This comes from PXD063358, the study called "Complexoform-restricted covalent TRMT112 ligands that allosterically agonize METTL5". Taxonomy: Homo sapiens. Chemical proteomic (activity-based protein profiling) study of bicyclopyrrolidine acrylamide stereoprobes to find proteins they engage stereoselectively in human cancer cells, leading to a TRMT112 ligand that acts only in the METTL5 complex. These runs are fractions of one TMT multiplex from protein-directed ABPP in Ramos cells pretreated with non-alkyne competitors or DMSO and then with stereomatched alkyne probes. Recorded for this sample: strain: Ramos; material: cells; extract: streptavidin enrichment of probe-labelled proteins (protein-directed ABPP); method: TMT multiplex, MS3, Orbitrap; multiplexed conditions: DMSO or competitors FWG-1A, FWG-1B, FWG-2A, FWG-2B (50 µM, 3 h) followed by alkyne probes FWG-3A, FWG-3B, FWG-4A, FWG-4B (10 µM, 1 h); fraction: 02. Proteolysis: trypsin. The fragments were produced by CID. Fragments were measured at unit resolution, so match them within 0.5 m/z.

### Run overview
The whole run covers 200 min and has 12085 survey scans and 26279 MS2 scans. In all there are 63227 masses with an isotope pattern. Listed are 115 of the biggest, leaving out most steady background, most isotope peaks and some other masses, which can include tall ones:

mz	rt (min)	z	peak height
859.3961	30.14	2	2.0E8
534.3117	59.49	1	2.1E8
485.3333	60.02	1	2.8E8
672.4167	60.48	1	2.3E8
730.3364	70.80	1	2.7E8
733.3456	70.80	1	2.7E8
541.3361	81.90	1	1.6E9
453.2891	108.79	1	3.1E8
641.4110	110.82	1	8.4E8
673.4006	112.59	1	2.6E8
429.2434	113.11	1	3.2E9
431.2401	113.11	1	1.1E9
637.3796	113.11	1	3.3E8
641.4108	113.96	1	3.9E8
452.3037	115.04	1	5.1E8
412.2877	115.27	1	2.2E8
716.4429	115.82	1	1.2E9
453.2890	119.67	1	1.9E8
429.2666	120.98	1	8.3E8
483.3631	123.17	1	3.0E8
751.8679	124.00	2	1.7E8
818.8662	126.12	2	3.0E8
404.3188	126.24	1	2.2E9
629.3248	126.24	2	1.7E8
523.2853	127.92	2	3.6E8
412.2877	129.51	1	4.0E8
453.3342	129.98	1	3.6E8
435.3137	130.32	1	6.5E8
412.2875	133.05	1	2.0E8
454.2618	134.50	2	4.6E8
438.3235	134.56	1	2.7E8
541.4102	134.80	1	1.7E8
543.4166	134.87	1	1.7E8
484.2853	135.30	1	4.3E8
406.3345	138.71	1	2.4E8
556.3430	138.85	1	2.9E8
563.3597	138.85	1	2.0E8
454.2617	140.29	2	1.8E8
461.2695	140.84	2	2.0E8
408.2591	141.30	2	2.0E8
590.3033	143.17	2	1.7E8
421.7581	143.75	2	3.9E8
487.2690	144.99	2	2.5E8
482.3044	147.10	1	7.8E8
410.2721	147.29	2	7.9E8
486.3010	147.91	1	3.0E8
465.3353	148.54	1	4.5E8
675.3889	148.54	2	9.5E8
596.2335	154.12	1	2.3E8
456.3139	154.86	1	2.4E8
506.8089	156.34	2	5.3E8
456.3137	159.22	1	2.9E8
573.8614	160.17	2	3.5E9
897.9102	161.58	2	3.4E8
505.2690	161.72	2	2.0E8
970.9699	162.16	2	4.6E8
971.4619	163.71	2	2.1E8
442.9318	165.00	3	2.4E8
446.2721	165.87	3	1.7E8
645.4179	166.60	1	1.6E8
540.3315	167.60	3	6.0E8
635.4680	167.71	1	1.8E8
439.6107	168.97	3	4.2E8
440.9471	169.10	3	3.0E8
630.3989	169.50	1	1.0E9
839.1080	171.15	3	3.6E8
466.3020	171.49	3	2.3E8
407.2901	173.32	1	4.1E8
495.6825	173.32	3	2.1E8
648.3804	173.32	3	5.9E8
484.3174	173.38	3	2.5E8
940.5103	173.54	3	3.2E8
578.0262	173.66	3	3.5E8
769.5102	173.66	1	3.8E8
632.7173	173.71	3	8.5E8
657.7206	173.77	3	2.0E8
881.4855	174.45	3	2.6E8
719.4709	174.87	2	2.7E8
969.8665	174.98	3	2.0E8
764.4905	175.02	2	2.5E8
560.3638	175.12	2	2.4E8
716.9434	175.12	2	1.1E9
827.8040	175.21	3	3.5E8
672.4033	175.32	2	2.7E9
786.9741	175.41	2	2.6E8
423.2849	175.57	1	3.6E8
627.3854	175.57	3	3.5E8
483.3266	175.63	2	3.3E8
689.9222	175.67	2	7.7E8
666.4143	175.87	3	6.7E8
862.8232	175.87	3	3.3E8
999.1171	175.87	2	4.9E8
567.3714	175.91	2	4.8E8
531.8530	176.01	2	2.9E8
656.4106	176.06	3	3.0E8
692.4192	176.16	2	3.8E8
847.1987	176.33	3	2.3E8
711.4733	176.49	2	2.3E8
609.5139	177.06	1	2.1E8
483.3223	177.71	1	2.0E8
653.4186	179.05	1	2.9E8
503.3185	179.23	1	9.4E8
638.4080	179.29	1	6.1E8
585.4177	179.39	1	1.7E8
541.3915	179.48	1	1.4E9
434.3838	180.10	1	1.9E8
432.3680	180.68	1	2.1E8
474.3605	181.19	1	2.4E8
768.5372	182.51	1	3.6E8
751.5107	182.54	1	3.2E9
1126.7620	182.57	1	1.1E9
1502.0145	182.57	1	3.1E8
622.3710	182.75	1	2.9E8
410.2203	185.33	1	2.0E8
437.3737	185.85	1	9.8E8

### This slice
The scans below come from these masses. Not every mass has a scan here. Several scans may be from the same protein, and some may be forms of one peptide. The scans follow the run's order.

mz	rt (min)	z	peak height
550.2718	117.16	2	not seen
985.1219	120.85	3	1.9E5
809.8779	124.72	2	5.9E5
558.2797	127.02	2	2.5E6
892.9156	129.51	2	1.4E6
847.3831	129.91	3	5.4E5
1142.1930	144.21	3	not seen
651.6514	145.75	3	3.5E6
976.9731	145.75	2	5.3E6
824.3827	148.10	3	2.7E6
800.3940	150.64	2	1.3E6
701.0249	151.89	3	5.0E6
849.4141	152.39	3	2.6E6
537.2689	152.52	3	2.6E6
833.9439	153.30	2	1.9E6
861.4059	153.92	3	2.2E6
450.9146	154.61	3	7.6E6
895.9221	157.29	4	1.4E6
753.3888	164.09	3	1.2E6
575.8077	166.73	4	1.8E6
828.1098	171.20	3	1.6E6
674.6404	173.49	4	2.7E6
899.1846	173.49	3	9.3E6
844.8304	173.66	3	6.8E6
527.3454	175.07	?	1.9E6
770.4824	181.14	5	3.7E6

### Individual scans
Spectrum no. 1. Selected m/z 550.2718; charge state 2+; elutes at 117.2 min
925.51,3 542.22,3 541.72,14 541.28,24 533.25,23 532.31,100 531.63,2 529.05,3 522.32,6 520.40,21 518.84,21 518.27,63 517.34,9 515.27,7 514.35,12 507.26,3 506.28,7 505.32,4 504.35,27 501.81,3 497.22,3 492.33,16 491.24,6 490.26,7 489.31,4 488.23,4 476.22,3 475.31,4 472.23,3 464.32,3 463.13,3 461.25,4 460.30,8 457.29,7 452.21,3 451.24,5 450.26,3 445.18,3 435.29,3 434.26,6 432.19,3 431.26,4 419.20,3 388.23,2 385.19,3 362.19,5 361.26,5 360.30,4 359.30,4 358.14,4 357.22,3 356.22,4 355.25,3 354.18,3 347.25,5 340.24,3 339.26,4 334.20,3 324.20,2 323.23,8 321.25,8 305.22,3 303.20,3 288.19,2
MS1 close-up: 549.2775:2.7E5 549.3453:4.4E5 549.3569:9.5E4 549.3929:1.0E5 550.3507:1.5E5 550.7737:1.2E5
Candidates, best first:
1. (tmtpro)-GTM(ox)EADR 0.90
Peak labels: a1 334.20 | y3 361.26 | b1 362.19 | y4-H2O 472.23 | y4 490.26 | precursor-H2O++ 541.28 | b6 925.51

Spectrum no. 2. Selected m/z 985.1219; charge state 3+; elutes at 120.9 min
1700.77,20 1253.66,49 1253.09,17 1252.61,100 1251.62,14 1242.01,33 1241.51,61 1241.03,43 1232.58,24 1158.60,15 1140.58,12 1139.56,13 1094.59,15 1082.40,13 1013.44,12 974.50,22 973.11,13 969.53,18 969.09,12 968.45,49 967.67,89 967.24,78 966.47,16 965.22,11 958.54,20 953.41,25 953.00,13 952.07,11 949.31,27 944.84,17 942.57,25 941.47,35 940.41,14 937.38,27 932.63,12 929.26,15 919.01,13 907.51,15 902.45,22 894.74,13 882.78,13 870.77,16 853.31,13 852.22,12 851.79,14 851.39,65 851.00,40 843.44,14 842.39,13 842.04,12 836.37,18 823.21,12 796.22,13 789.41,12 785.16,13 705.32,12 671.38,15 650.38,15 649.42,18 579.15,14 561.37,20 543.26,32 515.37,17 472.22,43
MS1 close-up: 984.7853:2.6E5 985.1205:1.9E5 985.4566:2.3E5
Candidates, best first:
1. (tmtpro)-EDSC(cam)QASGIPEQDGTVDSTQAPAER via the M+1 peak 0.90
Peak labels: y4 472.22 | y5 543.26 | y6 671.38 | b4 796.22 | y16-H2O++ 842.04 | y16++ 851.39 | y17++ 907.51 | b15++ 940.41 | y9 974.50 | b7 1082.40 | b8 1139.56 | b21++ 1241.51 | b9 1252.61 | y16 1700.77

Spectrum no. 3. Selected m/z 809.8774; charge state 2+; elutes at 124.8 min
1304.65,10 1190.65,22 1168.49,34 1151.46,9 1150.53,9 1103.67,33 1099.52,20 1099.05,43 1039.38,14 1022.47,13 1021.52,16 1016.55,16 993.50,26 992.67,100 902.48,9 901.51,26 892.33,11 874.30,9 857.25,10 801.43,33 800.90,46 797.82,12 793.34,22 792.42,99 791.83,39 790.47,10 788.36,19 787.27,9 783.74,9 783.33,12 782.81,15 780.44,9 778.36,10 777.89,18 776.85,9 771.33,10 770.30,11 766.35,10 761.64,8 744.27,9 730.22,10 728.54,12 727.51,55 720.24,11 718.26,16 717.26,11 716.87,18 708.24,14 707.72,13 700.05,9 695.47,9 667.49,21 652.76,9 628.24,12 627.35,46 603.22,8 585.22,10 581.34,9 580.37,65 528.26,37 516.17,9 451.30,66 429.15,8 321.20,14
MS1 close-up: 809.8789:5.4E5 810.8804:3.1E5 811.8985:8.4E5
Candidates, best first:
1. DAQNSSDSSFEK(tmtpro) 0.99
Peak labels: b4 429.15 | y1 451.30 | b5 516.17 | y2 580.37 | y2 isotope 581.34 | b6-H2O 585.22 | b6 603.22 | y10++ 716.87 | b7 718.26 | y3 727.51 | y3 isotope 728.54 | b8-H2O 787.27 | b8-NH3 788.36 | precursor-H2O++ 800.90 | b9-H2O 874.30 | b9 892.33 | y5 901.51 | y5 isotope 902.48 | y6 1016.55 | b10 1039.38 | y7 1103.67 | b11-H2O 1150.53 | b11 1168.49 | y8 1190.65 | y9 1304.65

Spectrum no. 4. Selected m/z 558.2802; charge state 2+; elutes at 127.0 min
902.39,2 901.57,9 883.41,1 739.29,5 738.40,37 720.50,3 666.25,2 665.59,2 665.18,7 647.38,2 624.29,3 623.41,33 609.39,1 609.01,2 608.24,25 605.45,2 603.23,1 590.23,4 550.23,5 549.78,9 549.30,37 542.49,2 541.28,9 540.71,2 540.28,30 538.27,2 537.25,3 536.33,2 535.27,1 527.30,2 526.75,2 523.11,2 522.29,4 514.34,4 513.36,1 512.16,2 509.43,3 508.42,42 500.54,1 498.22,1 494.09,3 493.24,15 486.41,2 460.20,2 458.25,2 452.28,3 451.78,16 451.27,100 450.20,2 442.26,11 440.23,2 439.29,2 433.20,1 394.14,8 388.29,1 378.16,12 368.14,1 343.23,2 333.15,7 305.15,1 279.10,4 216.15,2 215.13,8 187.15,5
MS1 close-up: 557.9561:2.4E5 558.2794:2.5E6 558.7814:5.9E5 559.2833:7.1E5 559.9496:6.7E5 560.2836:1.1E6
Candidates, best first:
1. DVYDDGK(tmtpro) 0.99
Peak labels: a2 187.15 | b2 215.13 | b3 378.16 | y5-H2O++ 442.26 | y1 or y5++ 451.27 | b4 493.24 | b4 isotope 494.09 | y2 508.42 | y2 isotope 509.43 | precursor-H2O++ 549.30 | b5-H2O 590.23 | b5 608.24 | y3 623.41 | y3 isotope 624.29 | b6 665.18 | y4-H2O 720.50 | y4 738.40 | y4 isotope 739.29 | y5 901.57 | y5 isotope 902.39

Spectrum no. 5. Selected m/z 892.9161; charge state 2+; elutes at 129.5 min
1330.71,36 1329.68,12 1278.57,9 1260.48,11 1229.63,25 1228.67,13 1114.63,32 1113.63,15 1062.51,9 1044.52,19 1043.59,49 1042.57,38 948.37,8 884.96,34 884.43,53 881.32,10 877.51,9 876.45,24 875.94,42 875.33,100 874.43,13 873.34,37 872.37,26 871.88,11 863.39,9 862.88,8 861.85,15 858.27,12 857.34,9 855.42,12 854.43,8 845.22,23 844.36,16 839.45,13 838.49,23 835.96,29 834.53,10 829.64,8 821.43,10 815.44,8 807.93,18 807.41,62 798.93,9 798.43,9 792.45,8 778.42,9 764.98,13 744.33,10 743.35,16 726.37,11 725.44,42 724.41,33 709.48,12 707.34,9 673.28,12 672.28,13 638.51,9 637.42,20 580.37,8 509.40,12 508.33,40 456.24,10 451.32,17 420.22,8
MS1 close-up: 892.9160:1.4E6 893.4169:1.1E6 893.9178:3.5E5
Candidates, best first:
1. DGPGETDAFGNSEGK(tmtpro) 0.99
Peak labels: y1 451.32 | b5 456.24 | y2 508.33 | y2 isotope 509.40 | y3 637.42 | y3 isotope 638.51 | b7 672.28 | y4 724.41 | b8 743.35 | b8 isotope 744.33 | y5-NH3 821.43 | y5 838.49 | y5 isotope 839.45 | b9-H2O 872.37 | y7 1042.57 | y8 1113.63 | y9 1228.67 | b13-NH3 1260.48 | y10 1329.68

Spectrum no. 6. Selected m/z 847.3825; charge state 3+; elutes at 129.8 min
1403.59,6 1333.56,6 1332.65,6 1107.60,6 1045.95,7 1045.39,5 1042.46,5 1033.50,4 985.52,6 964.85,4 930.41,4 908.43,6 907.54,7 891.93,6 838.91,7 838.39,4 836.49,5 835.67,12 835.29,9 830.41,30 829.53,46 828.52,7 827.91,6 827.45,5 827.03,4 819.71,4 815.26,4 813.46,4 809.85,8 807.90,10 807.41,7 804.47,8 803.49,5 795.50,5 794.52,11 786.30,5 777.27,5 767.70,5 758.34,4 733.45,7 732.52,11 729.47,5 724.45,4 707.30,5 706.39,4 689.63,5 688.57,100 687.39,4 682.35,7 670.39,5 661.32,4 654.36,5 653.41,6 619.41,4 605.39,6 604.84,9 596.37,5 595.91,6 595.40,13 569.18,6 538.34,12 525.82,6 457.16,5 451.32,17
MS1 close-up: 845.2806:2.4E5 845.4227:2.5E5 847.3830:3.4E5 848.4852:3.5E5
Candidates, best first:
1. (ac)-ADVEDGEETC(cam)ALASHSGSSGSK(tmtpro) 0.99
Peak labels: y1 451.32 | b4 457.16 | y8++ 525.82 | y2 538.34 | y3 595.40 | y10++ 604.84 | y4 682.35 | y19-H2O+++ 732.52 | b7 758.34 | y21+++ 809.85 | y14++ 827.45 | y15++ 891.93 | y18++ 1042.46 | b21++ 1045.39 | b12 1332.65 | b12 isotope 1333.56 | b13 1403.59

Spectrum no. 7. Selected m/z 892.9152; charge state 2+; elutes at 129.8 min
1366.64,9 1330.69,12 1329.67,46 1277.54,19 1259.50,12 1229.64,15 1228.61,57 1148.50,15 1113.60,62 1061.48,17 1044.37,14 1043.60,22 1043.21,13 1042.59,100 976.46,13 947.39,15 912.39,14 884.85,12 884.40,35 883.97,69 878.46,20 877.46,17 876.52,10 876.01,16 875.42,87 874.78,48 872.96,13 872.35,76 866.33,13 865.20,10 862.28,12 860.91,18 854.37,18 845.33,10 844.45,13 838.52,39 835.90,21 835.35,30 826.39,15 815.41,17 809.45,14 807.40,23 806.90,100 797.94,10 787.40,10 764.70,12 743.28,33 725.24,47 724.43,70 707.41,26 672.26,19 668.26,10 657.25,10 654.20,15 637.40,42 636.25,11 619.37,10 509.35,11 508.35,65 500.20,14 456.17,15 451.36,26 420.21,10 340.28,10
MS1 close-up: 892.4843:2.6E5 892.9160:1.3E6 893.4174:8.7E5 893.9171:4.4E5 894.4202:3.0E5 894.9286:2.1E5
The same precursor as scan 5 and at about the same time. Shared peaks include that scan's y2, y3, y4, y5, y7, y8, y9 and y10.
Candidates, best first:
1. DGPGETDAFGNSEGK(tmtpro) 0.99
Peak labels: y1 451.36 | b5 456.17 | y2 508.35 | y2 isotope 509.35 | y3-H2O 619.37 | y3 637.40 | b7-H2O 654.20 | b7 672.26 | y4-NH3 707.41 | y4 724.43 | b8 743.28 | y13++ 806.90 | y5 838.52 | b9-H2O 872.35 | y6-H2O 877.46 | y6-NH3 878.46 | precursor-H2O++ 883.97 | b10 947.39 | y7 1042.59 | b11 1061.48 | y8 1113.60 | b12 1148.50 | y9 1228.61 | y9 isotope 1229.64 | b13-H2O 1259.50 | b13 1277.54 | y10 1329.67 | y10 isotope 1330.69

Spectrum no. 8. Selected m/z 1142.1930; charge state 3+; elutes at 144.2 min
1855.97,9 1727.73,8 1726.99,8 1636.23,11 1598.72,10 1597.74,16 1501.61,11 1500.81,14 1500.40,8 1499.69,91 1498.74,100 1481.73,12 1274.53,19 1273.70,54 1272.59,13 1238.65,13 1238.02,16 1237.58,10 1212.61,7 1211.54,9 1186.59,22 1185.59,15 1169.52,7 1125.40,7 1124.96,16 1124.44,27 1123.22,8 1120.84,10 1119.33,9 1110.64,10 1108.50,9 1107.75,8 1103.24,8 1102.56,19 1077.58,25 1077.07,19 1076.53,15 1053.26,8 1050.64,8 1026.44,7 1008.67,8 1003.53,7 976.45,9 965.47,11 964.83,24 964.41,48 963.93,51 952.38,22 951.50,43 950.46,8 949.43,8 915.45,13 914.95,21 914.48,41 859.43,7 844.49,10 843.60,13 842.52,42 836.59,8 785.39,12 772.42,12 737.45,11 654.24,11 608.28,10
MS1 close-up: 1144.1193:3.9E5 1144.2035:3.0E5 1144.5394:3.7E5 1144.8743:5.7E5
Candidates, best first:
1. (tmtpro)-SSEEVDGQHPAQEEVPESPQTSGPEAENR 0.99
Peak labels: b3 608.28 | b4 737.45 | y7 772.42 | b12++ 785.39 | b5 836.59 | y8 859.43 | b14++ 914.48 | b6 951.50 | b6 isotope 952.38 | b15++ 963.93 | b16-H2O++ 1003.53 | b7 1008.67 | y20++ 1076.53 | b18++ 1120.84 | b19++ 1169.52 | y11 1185.59 | y23++ 1238.02 | y12 1272.59 | b9 1273.70 | b9 isotope 1274.53 | y14-NH3 1481.73 | y14 1498.74 | y14 isotope 1499.69 | y15 1597.74 | y15 isotope 1598.72 | y17 1855.97

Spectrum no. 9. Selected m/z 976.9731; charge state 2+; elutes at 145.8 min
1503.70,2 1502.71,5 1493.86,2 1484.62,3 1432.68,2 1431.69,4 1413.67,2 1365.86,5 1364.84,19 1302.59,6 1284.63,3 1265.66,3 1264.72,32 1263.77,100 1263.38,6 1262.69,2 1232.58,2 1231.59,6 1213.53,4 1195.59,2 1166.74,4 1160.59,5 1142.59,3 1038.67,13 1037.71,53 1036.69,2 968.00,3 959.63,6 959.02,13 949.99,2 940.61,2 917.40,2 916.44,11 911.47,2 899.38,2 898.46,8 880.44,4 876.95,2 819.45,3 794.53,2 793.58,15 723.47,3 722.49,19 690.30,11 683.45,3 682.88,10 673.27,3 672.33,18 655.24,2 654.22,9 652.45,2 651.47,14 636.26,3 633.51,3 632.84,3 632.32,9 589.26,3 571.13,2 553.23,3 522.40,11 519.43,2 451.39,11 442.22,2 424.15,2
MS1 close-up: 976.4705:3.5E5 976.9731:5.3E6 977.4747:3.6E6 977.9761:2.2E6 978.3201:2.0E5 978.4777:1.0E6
Candidates, best first:
1. EADGSETPEPFAAEAK(tmtpro) 0.99
Peak labels: b5-H2O 442.22 | y1 451.39 | y2 522.40 | b6 589.26 | y9++ 632.32 | y3 651.47 | y3 isotope 652.45 | b7-H2O 672.33 | y10++ 682.88 | b7 690.30 | y4 722.49 | y4 isotope 723.47 | y5 793.58 | y5 isotope 794.53 | y13++ 819.45 | b9-H2O 898.46 | b9 916.44 | b9 isotope 917.40 | y6 940.61 | precursor-H2O++ 968.00 | y7 1037.71 | y7 isotope 1038.67 | b11-H2O 1142.59 | b11 1160.59 | y8 1166.74 | b12-H2O 1213.53 | b12 1231.59 | b12 isotope 1232.58 | y9 1263.77 | y9 isotope 1264.72 | b13-H2O 1284.63 | b13 1302.59 | y10 1364.84 | y10 isotope 1365.86 | b14-H2O 1413.67 | b14 1431.69 | b14 isotope 1432.68 | b15-H2O 1484.62 | y11 1493.86 | b15 1502.71 | b15 isotope 1503.70

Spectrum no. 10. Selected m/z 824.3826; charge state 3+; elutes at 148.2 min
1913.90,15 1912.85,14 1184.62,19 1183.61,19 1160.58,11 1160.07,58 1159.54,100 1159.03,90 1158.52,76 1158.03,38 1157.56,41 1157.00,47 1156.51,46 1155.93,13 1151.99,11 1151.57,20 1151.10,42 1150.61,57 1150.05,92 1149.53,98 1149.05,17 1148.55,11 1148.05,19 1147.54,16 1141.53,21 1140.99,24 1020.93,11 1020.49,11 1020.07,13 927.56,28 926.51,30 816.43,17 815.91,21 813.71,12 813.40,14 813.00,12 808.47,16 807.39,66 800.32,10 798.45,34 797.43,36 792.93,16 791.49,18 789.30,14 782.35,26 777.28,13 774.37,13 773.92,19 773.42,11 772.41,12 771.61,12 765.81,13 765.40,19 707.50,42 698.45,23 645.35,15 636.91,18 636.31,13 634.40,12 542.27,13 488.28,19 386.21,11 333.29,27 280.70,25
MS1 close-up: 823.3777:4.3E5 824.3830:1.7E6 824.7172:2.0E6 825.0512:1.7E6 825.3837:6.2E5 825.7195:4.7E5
Candidates, best first:
1. (tmtpro)-ETYVEQEQGENANDRNDR 0.90
Peak labels: y4++ 280.70 | y3-H2O 386.21 | y4-H2O 542.27 | b3 698.45 | y6 789.30 | b4 797.43 | b5 926.51 | b7 1183.61

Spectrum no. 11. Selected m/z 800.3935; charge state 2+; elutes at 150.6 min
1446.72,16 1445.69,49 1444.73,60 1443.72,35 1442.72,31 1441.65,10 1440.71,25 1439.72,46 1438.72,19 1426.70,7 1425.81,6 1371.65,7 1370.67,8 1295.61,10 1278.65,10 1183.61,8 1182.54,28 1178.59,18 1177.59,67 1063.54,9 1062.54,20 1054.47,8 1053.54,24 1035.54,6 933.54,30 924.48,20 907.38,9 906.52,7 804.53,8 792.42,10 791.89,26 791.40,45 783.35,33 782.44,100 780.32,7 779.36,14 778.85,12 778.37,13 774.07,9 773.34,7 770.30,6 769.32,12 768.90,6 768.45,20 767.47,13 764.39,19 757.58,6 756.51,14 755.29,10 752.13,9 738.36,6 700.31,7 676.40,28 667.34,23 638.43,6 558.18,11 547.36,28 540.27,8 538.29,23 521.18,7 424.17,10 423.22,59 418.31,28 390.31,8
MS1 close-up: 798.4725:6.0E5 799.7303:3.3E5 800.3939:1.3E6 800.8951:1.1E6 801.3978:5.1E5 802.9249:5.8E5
Candidates, best first:
1. (tmtpro)-LEEQEEDTFR 0.99
Peak labels: a1 390.31 | b1 418.31 | y3 423.22 | y3 isotope 424.17 | y4-NH3 521.18 | y4 538.29 | b2 547.36 | y5 667.34 | b3 676.40 | y6-H2O 778.37 | y6-NH3 779.36 | y6-NH3 isotope 780.32 | precursor-H2O++ 791.40 | b4 804.53 | y7-H2O 906.52 | y7-NH3 907.38 | y7 924.48 | b5 933.54 | y8-H2O 1035.54 | y8 1053.54 | y8 isotope 1054.47 | b6 1062.54 | b6 isotope 1063.54 | b7 1177.59 | b7 isotope 1178.59 | y9 1182.54 | y9 isotope 1183.61 | b8 1278.65 | b9 1425.81 | b9 isotope 1426.70

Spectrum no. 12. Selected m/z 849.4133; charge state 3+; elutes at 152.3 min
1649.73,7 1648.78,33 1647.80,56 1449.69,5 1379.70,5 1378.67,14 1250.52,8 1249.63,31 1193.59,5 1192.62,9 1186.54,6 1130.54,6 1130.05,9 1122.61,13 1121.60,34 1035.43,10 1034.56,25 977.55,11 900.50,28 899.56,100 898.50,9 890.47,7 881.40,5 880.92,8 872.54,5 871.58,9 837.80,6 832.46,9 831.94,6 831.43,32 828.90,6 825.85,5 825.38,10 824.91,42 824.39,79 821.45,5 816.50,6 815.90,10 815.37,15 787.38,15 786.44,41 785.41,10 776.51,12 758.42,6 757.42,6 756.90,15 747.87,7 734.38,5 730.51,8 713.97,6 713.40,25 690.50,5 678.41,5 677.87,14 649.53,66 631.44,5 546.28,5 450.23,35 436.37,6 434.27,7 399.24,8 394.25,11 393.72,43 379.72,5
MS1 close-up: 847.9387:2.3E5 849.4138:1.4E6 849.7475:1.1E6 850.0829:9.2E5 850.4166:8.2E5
Candidates, best first:
1. (tmtpro)-ESQHIPTAEGASGSNTEEEIR 0.99
Peak labels: b4++ 393.72 | y3-H2O 399.24 | b1 434.27 | b5++ 450.23 | y4 546.28 | b3-H2O 631.44 | b9++ or b3 649.53 | b10++ 677.87 | b11++ 713.40 | b12++ 756.90 | y6 or b13-H2O++ 776.51 | b13++ 785.41 | b4 786.44 | b4 isotope 787.38 | y16-H2O++ 815.37 | y16++ 824.39 | b14++ 828.90 | a5 871.58 | y17++ 880.92 | y7 890.47 | b5 899.56 | b5 isotope 900.50 | y8 977.55 | y9 1034.56 | y9 isotope 1035.43 | y10 1121.60 | y10 isotope 1122.61 | b19++ 1130.05 | b20++ 1186.54 | y11 1192.62 | y11 isotope 1193.59 | y12 1249.63 | y12 isotope 1250.52 | y13 1378.67 | y13 isotope 1379.70 | y14 1449.69 | y16 1647.80 | y16 isotope 1648.78

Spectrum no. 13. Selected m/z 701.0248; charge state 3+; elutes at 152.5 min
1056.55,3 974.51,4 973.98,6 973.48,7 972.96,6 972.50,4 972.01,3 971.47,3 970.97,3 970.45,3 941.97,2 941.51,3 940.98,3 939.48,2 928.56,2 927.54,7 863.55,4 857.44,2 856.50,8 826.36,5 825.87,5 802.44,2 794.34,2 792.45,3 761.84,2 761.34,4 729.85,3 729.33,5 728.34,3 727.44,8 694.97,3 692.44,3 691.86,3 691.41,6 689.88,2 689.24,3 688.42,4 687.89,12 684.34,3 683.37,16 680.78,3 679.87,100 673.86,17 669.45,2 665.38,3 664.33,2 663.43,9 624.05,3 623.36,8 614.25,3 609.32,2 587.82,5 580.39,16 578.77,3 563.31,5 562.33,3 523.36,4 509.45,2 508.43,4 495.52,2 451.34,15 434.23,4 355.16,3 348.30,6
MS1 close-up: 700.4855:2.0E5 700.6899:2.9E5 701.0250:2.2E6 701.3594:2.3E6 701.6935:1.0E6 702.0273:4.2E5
Candidates, best first:
1. EEK(tmtpro)PAGEEAEM(ox)EK(tmtpro) 0.99
Peak labels: y1 451.34 | b7++ 523.36 | y2 580.39 | b8++ 587.82 | b9++ 623.36 | a3 663.43 | b10++ 687.89 | b3 691.41 | y3 727.44 | y3 isotope 728.34 | b12++ 825.87 | y4 856.50 | y4 isotope 857.44 | y5 927.54 | y5 isotope 928.56 | y6 1056.55

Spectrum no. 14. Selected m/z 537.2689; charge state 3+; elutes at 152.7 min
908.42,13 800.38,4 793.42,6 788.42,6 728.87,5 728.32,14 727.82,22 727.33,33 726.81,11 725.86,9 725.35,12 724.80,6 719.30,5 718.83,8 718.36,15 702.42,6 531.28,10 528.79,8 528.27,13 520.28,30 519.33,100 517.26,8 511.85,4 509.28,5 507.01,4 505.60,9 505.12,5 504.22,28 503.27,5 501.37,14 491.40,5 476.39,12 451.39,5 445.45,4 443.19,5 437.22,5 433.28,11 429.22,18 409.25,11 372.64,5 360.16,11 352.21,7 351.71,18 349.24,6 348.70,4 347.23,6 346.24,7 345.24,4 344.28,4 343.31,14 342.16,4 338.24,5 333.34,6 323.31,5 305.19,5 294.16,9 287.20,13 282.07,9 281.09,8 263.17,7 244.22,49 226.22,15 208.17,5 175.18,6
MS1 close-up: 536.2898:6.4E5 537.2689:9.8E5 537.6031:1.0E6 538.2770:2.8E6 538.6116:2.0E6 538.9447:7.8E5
Candidates, best first:
1. (tmtpro)-QAC(cam)EDELRER 0.99
Peak labels: y1 175.18 | y4++ or y2-NH3 287.20 | y5++ 351.71 | y6++ 409.25 | b1 433.28 | a2 476.39 | b2 504.22 | b2 isotope 505.12 | b6++ 519.33 | precursor-H2O+++ 531.28 | y5 702.42 | b9++ 718.36 | b4 793.42 | b5 908.42

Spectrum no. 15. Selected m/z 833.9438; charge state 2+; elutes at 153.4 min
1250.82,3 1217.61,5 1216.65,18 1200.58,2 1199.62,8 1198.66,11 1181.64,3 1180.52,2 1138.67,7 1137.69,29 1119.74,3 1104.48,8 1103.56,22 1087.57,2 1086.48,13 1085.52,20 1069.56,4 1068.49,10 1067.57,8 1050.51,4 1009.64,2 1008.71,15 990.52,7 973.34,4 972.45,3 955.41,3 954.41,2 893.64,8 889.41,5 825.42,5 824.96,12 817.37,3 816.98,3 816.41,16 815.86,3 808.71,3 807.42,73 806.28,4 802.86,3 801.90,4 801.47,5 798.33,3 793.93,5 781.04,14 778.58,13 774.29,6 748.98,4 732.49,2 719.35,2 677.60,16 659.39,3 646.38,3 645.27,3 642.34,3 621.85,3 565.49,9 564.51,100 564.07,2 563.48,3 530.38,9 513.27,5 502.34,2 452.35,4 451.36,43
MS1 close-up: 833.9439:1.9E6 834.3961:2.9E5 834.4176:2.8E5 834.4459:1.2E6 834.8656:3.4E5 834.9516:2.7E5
Candidates, best first:
1. TSNNIEDDTILK(tmtpro) 0.99
Peak labels: y1 451.36 | y1 isotope 452.35 | a5 502.34 | b5-NH3 513.27 | b5 530.38 | y2 564.51 | y2 isotope 565.49 | b6-NH3 642.34 | b6 659.39 | y3 677.60 | y4 778.58 | precursor-H2O++ 824.96 | b8 889.41 | y5 893.64 | b9-H2O 972.45 | b9 990.52 | y6 1008.71 | y6 isotope 1009.64 | b10-H2O 1085.52 | b10-H2O isotope 1086.48 | b10 1103.56 | b10 isotope 1104.48 | y7-H2O 1119.74 | y7 1137.69 | y7 isotope 1138.67 | b11-H2O 1198.66 | b11 1216.65 | b11 isotope 1217.61 | y8 1250.82

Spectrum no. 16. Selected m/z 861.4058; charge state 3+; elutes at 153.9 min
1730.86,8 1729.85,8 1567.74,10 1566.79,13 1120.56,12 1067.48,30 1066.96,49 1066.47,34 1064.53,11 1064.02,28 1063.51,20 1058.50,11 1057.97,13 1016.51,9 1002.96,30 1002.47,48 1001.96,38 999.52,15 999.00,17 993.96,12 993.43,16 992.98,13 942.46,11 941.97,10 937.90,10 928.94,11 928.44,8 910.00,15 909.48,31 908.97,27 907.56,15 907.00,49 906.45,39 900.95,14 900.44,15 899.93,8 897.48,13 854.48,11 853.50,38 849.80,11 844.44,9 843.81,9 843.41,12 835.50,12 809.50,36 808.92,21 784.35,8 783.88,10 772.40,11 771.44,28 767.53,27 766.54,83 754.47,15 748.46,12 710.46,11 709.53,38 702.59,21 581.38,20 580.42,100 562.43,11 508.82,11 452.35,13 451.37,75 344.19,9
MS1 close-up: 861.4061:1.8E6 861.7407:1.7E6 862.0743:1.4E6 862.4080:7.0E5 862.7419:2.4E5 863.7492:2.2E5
Candidates, best first:
1. DDIIENAPTTHTEEYSGEEK(tmtpro) 0.99
Peak labels: b3 344.19 | y1 451.37 | y1 isotope 452.35 | y6++ 508.82 | y2-H2O 562.43 | y2 580.42 | y2 isotope 581.38 | y3 709.53 | y3 isotope 710.46 | b7-NH3 754.47 | y4 766.54 | y4 isotope 767.53 | b7 771.44 | b7 isotope 772.40 | b14++ 783.88 | y5-H2O 835.50 | y5 853.50 | y5 isotope 854.48 | y13-H2O++ 897.48 | b16-H2O++ 899.93 | y13++ 906.45 | b16++ 908.97 | b17-H2O++ 928.44 | b17++ 937.90 | y14++ 941.97 | b18-H2O++ 992.98 | y15++ 999.00 | b18++ 1001.96 | y6 1016.51 | y16++ 1063.51 | b19++ 1066.47 | b14 1566.79 | b14 isotope 1567.74 | b15 1729.85 | b15 isotope 1730.86

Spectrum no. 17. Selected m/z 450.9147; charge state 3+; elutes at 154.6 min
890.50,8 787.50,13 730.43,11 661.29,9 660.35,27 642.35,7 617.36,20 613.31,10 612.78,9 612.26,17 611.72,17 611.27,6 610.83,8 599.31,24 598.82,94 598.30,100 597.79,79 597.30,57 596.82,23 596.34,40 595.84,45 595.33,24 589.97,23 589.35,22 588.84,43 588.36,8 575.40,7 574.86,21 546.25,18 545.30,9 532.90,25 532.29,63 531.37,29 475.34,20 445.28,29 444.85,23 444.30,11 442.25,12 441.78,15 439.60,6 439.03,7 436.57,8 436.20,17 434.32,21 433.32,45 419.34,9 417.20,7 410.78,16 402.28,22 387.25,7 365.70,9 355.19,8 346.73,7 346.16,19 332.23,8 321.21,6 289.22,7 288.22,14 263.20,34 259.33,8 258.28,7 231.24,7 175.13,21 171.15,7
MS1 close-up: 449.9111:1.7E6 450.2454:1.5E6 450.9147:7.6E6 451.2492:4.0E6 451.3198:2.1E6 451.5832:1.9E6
Candidates, best first:
1. (tmtpro)-RTEEENLR 0.99
Peak labels: y1 175.13 | b1++ 231.24 | y2 288.22 | b3++ 346.16 | y3 402.28 | b4++ 410.78 | a1 433.32 | precursor-H2O+++ 445.28 | b5++ 475.34 | y4 531.37 | b6++ 532.29 | b2-NH3 545.30 | b7++ 588.84 | y5-H2O 642.35 | y5 660.35 | y5 isotope 661.29 | y7 890.50

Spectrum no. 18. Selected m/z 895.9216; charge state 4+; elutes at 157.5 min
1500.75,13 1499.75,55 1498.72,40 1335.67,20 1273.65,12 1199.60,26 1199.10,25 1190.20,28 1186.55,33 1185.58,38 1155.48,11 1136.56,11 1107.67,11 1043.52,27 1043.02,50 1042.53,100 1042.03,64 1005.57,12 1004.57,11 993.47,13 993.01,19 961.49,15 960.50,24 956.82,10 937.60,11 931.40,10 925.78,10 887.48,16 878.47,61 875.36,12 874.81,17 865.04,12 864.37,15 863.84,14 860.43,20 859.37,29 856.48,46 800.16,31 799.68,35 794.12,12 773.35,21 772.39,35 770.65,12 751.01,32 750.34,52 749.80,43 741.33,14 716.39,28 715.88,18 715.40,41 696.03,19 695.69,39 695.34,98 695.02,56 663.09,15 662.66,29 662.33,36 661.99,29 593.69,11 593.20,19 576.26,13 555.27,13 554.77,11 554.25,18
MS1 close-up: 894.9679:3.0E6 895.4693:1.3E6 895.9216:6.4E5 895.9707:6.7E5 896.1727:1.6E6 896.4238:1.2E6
Compared with scan 8, this peptide measures about 156.10 Da heavier. Shared peaks include scan 8's y7, y8, y11 and y14. Shifted by that mass, divided by the ion's charge: scan 8's b6 to 1107.67 (b7 here), b15++ to 1042.03 (b16++ here).
Candidates, best first:
1. (tmtpro)-RSSEEVDGQHPAQEEVPESPQTSGPEAENR 0.90
Peak labels: b7++ 554.25 | b15+++ 662.33 | b16+++ 695.34 | y6 715.40 | b18+++ 770.65 | y7 772.39 | y7 isotope 773.35 | y8 859.37 | y8 isotope 860.43 | y9 960.50 | y9 isotope 961.49 | b16++ 1042.03 | b7 1107.67 | y11 1185.58 | y11 isotope 1186.55 | y25-H2O++ 1335.67 | y14 1498.72

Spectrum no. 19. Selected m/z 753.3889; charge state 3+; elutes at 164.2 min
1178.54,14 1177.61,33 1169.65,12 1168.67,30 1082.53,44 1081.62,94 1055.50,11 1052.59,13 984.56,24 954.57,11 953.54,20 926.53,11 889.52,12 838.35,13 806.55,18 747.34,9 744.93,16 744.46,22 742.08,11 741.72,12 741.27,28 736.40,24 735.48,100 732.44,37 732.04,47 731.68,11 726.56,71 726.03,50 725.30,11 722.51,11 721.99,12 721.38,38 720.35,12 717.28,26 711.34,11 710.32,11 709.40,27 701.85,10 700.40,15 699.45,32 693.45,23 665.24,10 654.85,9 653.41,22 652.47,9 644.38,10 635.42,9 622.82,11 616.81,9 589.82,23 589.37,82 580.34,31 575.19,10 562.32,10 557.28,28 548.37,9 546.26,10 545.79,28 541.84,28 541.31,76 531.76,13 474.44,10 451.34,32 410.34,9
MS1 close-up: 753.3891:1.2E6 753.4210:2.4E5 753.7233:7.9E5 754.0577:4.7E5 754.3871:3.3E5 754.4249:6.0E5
Candidates, best first:
1. (tmtpro)-AM(ox)VSPFHSPPSTPSSPGVR 0.90
Peak labels: y4-H2O 410.34 | y11++ 541.31 | b7++ 545.79 | b8++ 589.37 | y13++ 653.41 | y7 699.45 | y7 isotope 700.40 | b4 709.40 | b4 isotope 710.32 | b5 806.55 | b6 953.54 | b6 isotope 954.57 | y10 984.56 | y11 1081.62 | y11 isotope 1082.53 | y12 1168.67 | y12 isotope 1169.65 | b8 1177.61 | b8 isotope 1178.54

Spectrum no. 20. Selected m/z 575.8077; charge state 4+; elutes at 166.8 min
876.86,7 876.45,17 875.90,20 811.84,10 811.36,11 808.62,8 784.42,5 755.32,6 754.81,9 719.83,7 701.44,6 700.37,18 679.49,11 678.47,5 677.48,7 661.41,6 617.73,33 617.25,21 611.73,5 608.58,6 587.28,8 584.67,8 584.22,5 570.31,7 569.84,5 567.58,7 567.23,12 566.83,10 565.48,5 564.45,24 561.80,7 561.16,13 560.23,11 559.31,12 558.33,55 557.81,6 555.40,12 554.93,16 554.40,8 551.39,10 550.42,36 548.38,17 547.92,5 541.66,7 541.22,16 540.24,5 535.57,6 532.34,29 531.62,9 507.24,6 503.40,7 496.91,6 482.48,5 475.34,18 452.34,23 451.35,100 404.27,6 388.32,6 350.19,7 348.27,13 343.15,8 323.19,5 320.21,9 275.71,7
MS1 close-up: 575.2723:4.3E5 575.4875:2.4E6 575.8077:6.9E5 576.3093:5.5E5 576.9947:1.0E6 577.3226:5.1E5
Candidates, best first:
1. (tmtpro)-SASELTAGAEAEAEEVK(tmtpro) 0.90
Peak labels: y1 451.35 | y1 isotope 452.34 | b3-H2O or y2-H2O 532.34 | y2 550.42 | y2 isotope 551.39 | y3 679.49 | y12++ 754.81 | y4 808.62 | b14++ or y13++ 811.36 | b15++ or y14++ 875.90

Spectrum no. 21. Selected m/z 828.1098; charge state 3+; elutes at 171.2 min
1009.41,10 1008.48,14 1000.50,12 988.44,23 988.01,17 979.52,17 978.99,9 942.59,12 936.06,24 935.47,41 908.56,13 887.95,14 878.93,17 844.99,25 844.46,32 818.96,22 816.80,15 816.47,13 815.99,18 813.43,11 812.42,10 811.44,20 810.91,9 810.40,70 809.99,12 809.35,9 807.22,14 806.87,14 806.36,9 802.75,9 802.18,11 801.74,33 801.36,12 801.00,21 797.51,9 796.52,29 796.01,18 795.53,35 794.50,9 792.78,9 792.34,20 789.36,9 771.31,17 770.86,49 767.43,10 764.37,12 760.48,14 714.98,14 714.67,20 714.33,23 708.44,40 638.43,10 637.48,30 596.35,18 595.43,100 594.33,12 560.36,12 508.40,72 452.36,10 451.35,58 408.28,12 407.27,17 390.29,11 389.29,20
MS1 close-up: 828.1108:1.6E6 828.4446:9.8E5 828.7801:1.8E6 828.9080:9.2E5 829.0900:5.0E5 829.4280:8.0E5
Candidates, best first:
1. (tmtpro)-SPASLTM(ox)SGM(ox)AGLFSISGK(tmtpro) 0.99
Peak labels: y1 451.35 | y1 isotope 452.36 | y2 508.40 | b3 560.36 | y3 595.43 | y3 isotope 596.35 | y4 708.44 | b12++ 714.67 | b5 760.48 | b13++ 770.86 | y5 795.53 | b14++ 844.46 | b15++ 887.95 | b16-H2O++ 935.47 | y6 942.59 | b17++ 988.01 | b7 1008.48 | b7 isotope 1009.41

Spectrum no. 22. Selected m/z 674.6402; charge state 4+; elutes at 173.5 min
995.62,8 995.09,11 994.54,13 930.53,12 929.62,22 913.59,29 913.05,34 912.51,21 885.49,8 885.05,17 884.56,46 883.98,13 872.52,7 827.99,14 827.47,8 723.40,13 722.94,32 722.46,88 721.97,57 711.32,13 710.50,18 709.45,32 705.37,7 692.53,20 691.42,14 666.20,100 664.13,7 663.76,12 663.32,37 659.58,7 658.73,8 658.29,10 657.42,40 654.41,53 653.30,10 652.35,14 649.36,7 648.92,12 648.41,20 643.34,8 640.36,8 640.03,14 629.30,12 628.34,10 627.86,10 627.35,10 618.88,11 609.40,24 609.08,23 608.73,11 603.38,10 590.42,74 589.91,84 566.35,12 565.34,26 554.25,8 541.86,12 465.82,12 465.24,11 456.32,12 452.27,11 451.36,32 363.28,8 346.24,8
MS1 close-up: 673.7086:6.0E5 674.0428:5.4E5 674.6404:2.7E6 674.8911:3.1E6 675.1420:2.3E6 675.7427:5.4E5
Candidates, best first:
1. (tmtpro)-FK(tmtpro)GQILM(ox)PNIGYGSNK(tmtpro) 0.99
Peak labels: y1 451.36 | y2 565.34 | y2 isotope 566.35 | y9++ 627.35 | b6++ 648.41 | y3 652.35 | y4-H2O 691.42 | y4 709.45 | y4 isotope 710.50 | b7++ 721.97 | b9++ 827.47 | y5 872.52 | b10++ 883.98 | b11++ or y6-NH3 912.51 | a3 913.59 | y6 929.62 | y6 isotope 930.53

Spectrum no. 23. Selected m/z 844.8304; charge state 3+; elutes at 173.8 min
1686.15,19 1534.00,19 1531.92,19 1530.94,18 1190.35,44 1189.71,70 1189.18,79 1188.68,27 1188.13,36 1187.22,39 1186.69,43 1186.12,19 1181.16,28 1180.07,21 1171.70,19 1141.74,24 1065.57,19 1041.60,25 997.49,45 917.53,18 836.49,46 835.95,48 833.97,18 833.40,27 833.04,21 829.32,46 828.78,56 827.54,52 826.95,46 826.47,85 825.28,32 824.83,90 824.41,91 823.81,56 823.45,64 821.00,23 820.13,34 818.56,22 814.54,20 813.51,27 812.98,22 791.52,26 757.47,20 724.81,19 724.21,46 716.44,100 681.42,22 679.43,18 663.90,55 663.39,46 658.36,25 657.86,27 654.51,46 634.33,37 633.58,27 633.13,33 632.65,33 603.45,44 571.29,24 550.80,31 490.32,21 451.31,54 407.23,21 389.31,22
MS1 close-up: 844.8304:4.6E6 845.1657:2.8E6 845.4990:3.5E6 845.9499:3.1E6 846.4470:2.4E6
Candidates, best first:
1. (tmtpro)-GQILMPNIGYGSNK(tmtpro)K(tmtpro) 0.90
Peak labels: y1 451.31 | b2 490.32 | y5++ 571.29 | b3 603.45 | y7++ 681.42 | b4 716.44 | b11++ or y14+++ 724.81 | y3 997.49 | b14++ 1041.60 | y5 1141.74 | b8 1171.70 | y10 1686.15

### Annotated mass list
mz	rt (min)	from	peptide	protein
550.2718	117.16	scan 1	(tmtpro)-GTM(ox)EADR	NEK9
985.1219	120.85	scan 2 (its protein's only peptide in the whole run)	(tmtpro)-EDSC(cam)QASGIPEQDGTVDSTQAPAER via the M+1 peak	DBF4B (rests on one peptide)
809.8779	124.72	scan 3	DAQNSSDSSFEK(tmtpro)	ATAD2
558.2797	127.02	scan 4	DVYDDGK(tmtpro)	RPS6KA3 (or a close relative)
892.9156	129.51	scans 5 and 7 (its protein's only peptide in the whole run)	DGPGETDAFGNSEGK(tmtpro)	GLS (rests on one peptide)
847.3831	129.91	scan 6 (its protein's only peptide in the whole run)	(ac)-ADVEDGEETC(cam)ALASHSGSSGSK(tmtpro)	RNF7 (rests on one peptide)
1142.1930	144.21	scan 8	(tmtpro)-SSEEVDGQHPAQEEVPESPQTSGPEAENR	RCSD1
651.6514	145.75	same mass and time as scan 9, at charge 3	EADGSETPEPFAAEAK(tmtpro)	SND1
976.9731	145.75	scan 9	EADGSETPEPFAAEAK(tmtpro)	SND1
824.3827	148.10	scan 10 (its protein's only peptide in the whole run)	(tmtpro)-ETYVEQEQGENANDRNDR	DIS3 (rests on one peptide)
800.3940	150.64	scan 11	(tmtpro)-LEEQEEDTFR	ATAD2
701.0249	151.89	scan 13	EEK(tmtpro)PAGEEAEM(ox)EK(tmtpro)	RCSD1
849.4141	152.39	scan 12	(tmtpro)-ESQHIPTAEGASGSNTEEEIR	KANK2
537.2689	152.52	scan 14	(tmtpro)-QAC(cam)EDELRER	RNF40
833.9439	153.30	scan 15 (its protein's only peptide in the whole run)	TSNNIEDDTILK(tmtpro)	EDRF1 (rests on one peptide)
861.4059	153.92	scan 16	DDIIENAPTTHTEEYSGEEK(tmtpro)	PRMT5
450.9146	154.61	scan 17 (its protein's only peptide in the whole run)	(tmtpro)-RTEEENLR	TP53 (rests on one peptide)
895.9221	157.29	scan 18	(tmtpro)-RSSEEVDGQHPAQEEVPESPQTSGPEAENR	RCSD1
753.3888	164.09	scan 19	(tmtpro)-AM(ox)VSPFHSPPSTPSSPGVR	RCSD1
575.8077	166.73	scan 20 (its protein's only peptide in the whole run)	(tmtpro)-SASELTAGAEAEAEEVK(tmtpro)	TSPYL1 (rests on one peptide)
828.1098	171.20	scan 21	(tmtpro)-SPASLTM(ox)SGM(ox)AGLFSISGK(tmtpro)	TMX4
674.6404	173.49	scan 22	(tmtpro)-FK(tmtpro)GQILM(ox)PNIGYGSNK(tmtpro)	RPL32
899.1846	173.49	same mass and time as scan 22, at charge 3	(tmtpro)-FK(tmtpro)GQILM(ox)PNIGYGSNK(tmtpro)	RPL32
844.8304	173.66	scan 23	(tmtpro)-GQILMPNIGYGSNK(tmtpro)K(tmtpro)	RPL32
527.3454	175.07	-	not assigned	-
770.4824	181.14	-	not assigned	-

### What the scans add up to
- Scans 3 and 11: 2 peptides of ATPase family AAA domain-containing protein 2 (ATAD2, Q6PL18). These scans cover residues 80-91 and 978-987 of its 1390 residues.
- Scans 8, 13, 18 and 19: 4 peptides of CapZ-interacting protein (RCSD1, Q6JBY9). These scans cover residues 113-131, 266-295 and 301-313 of its 416 residues.
- Scans 22 and 23: 2 peptides of Large ribosomal subunit protein eL32 (RPL32, P62910). These scans cover residues 49-65 of its 135 residues.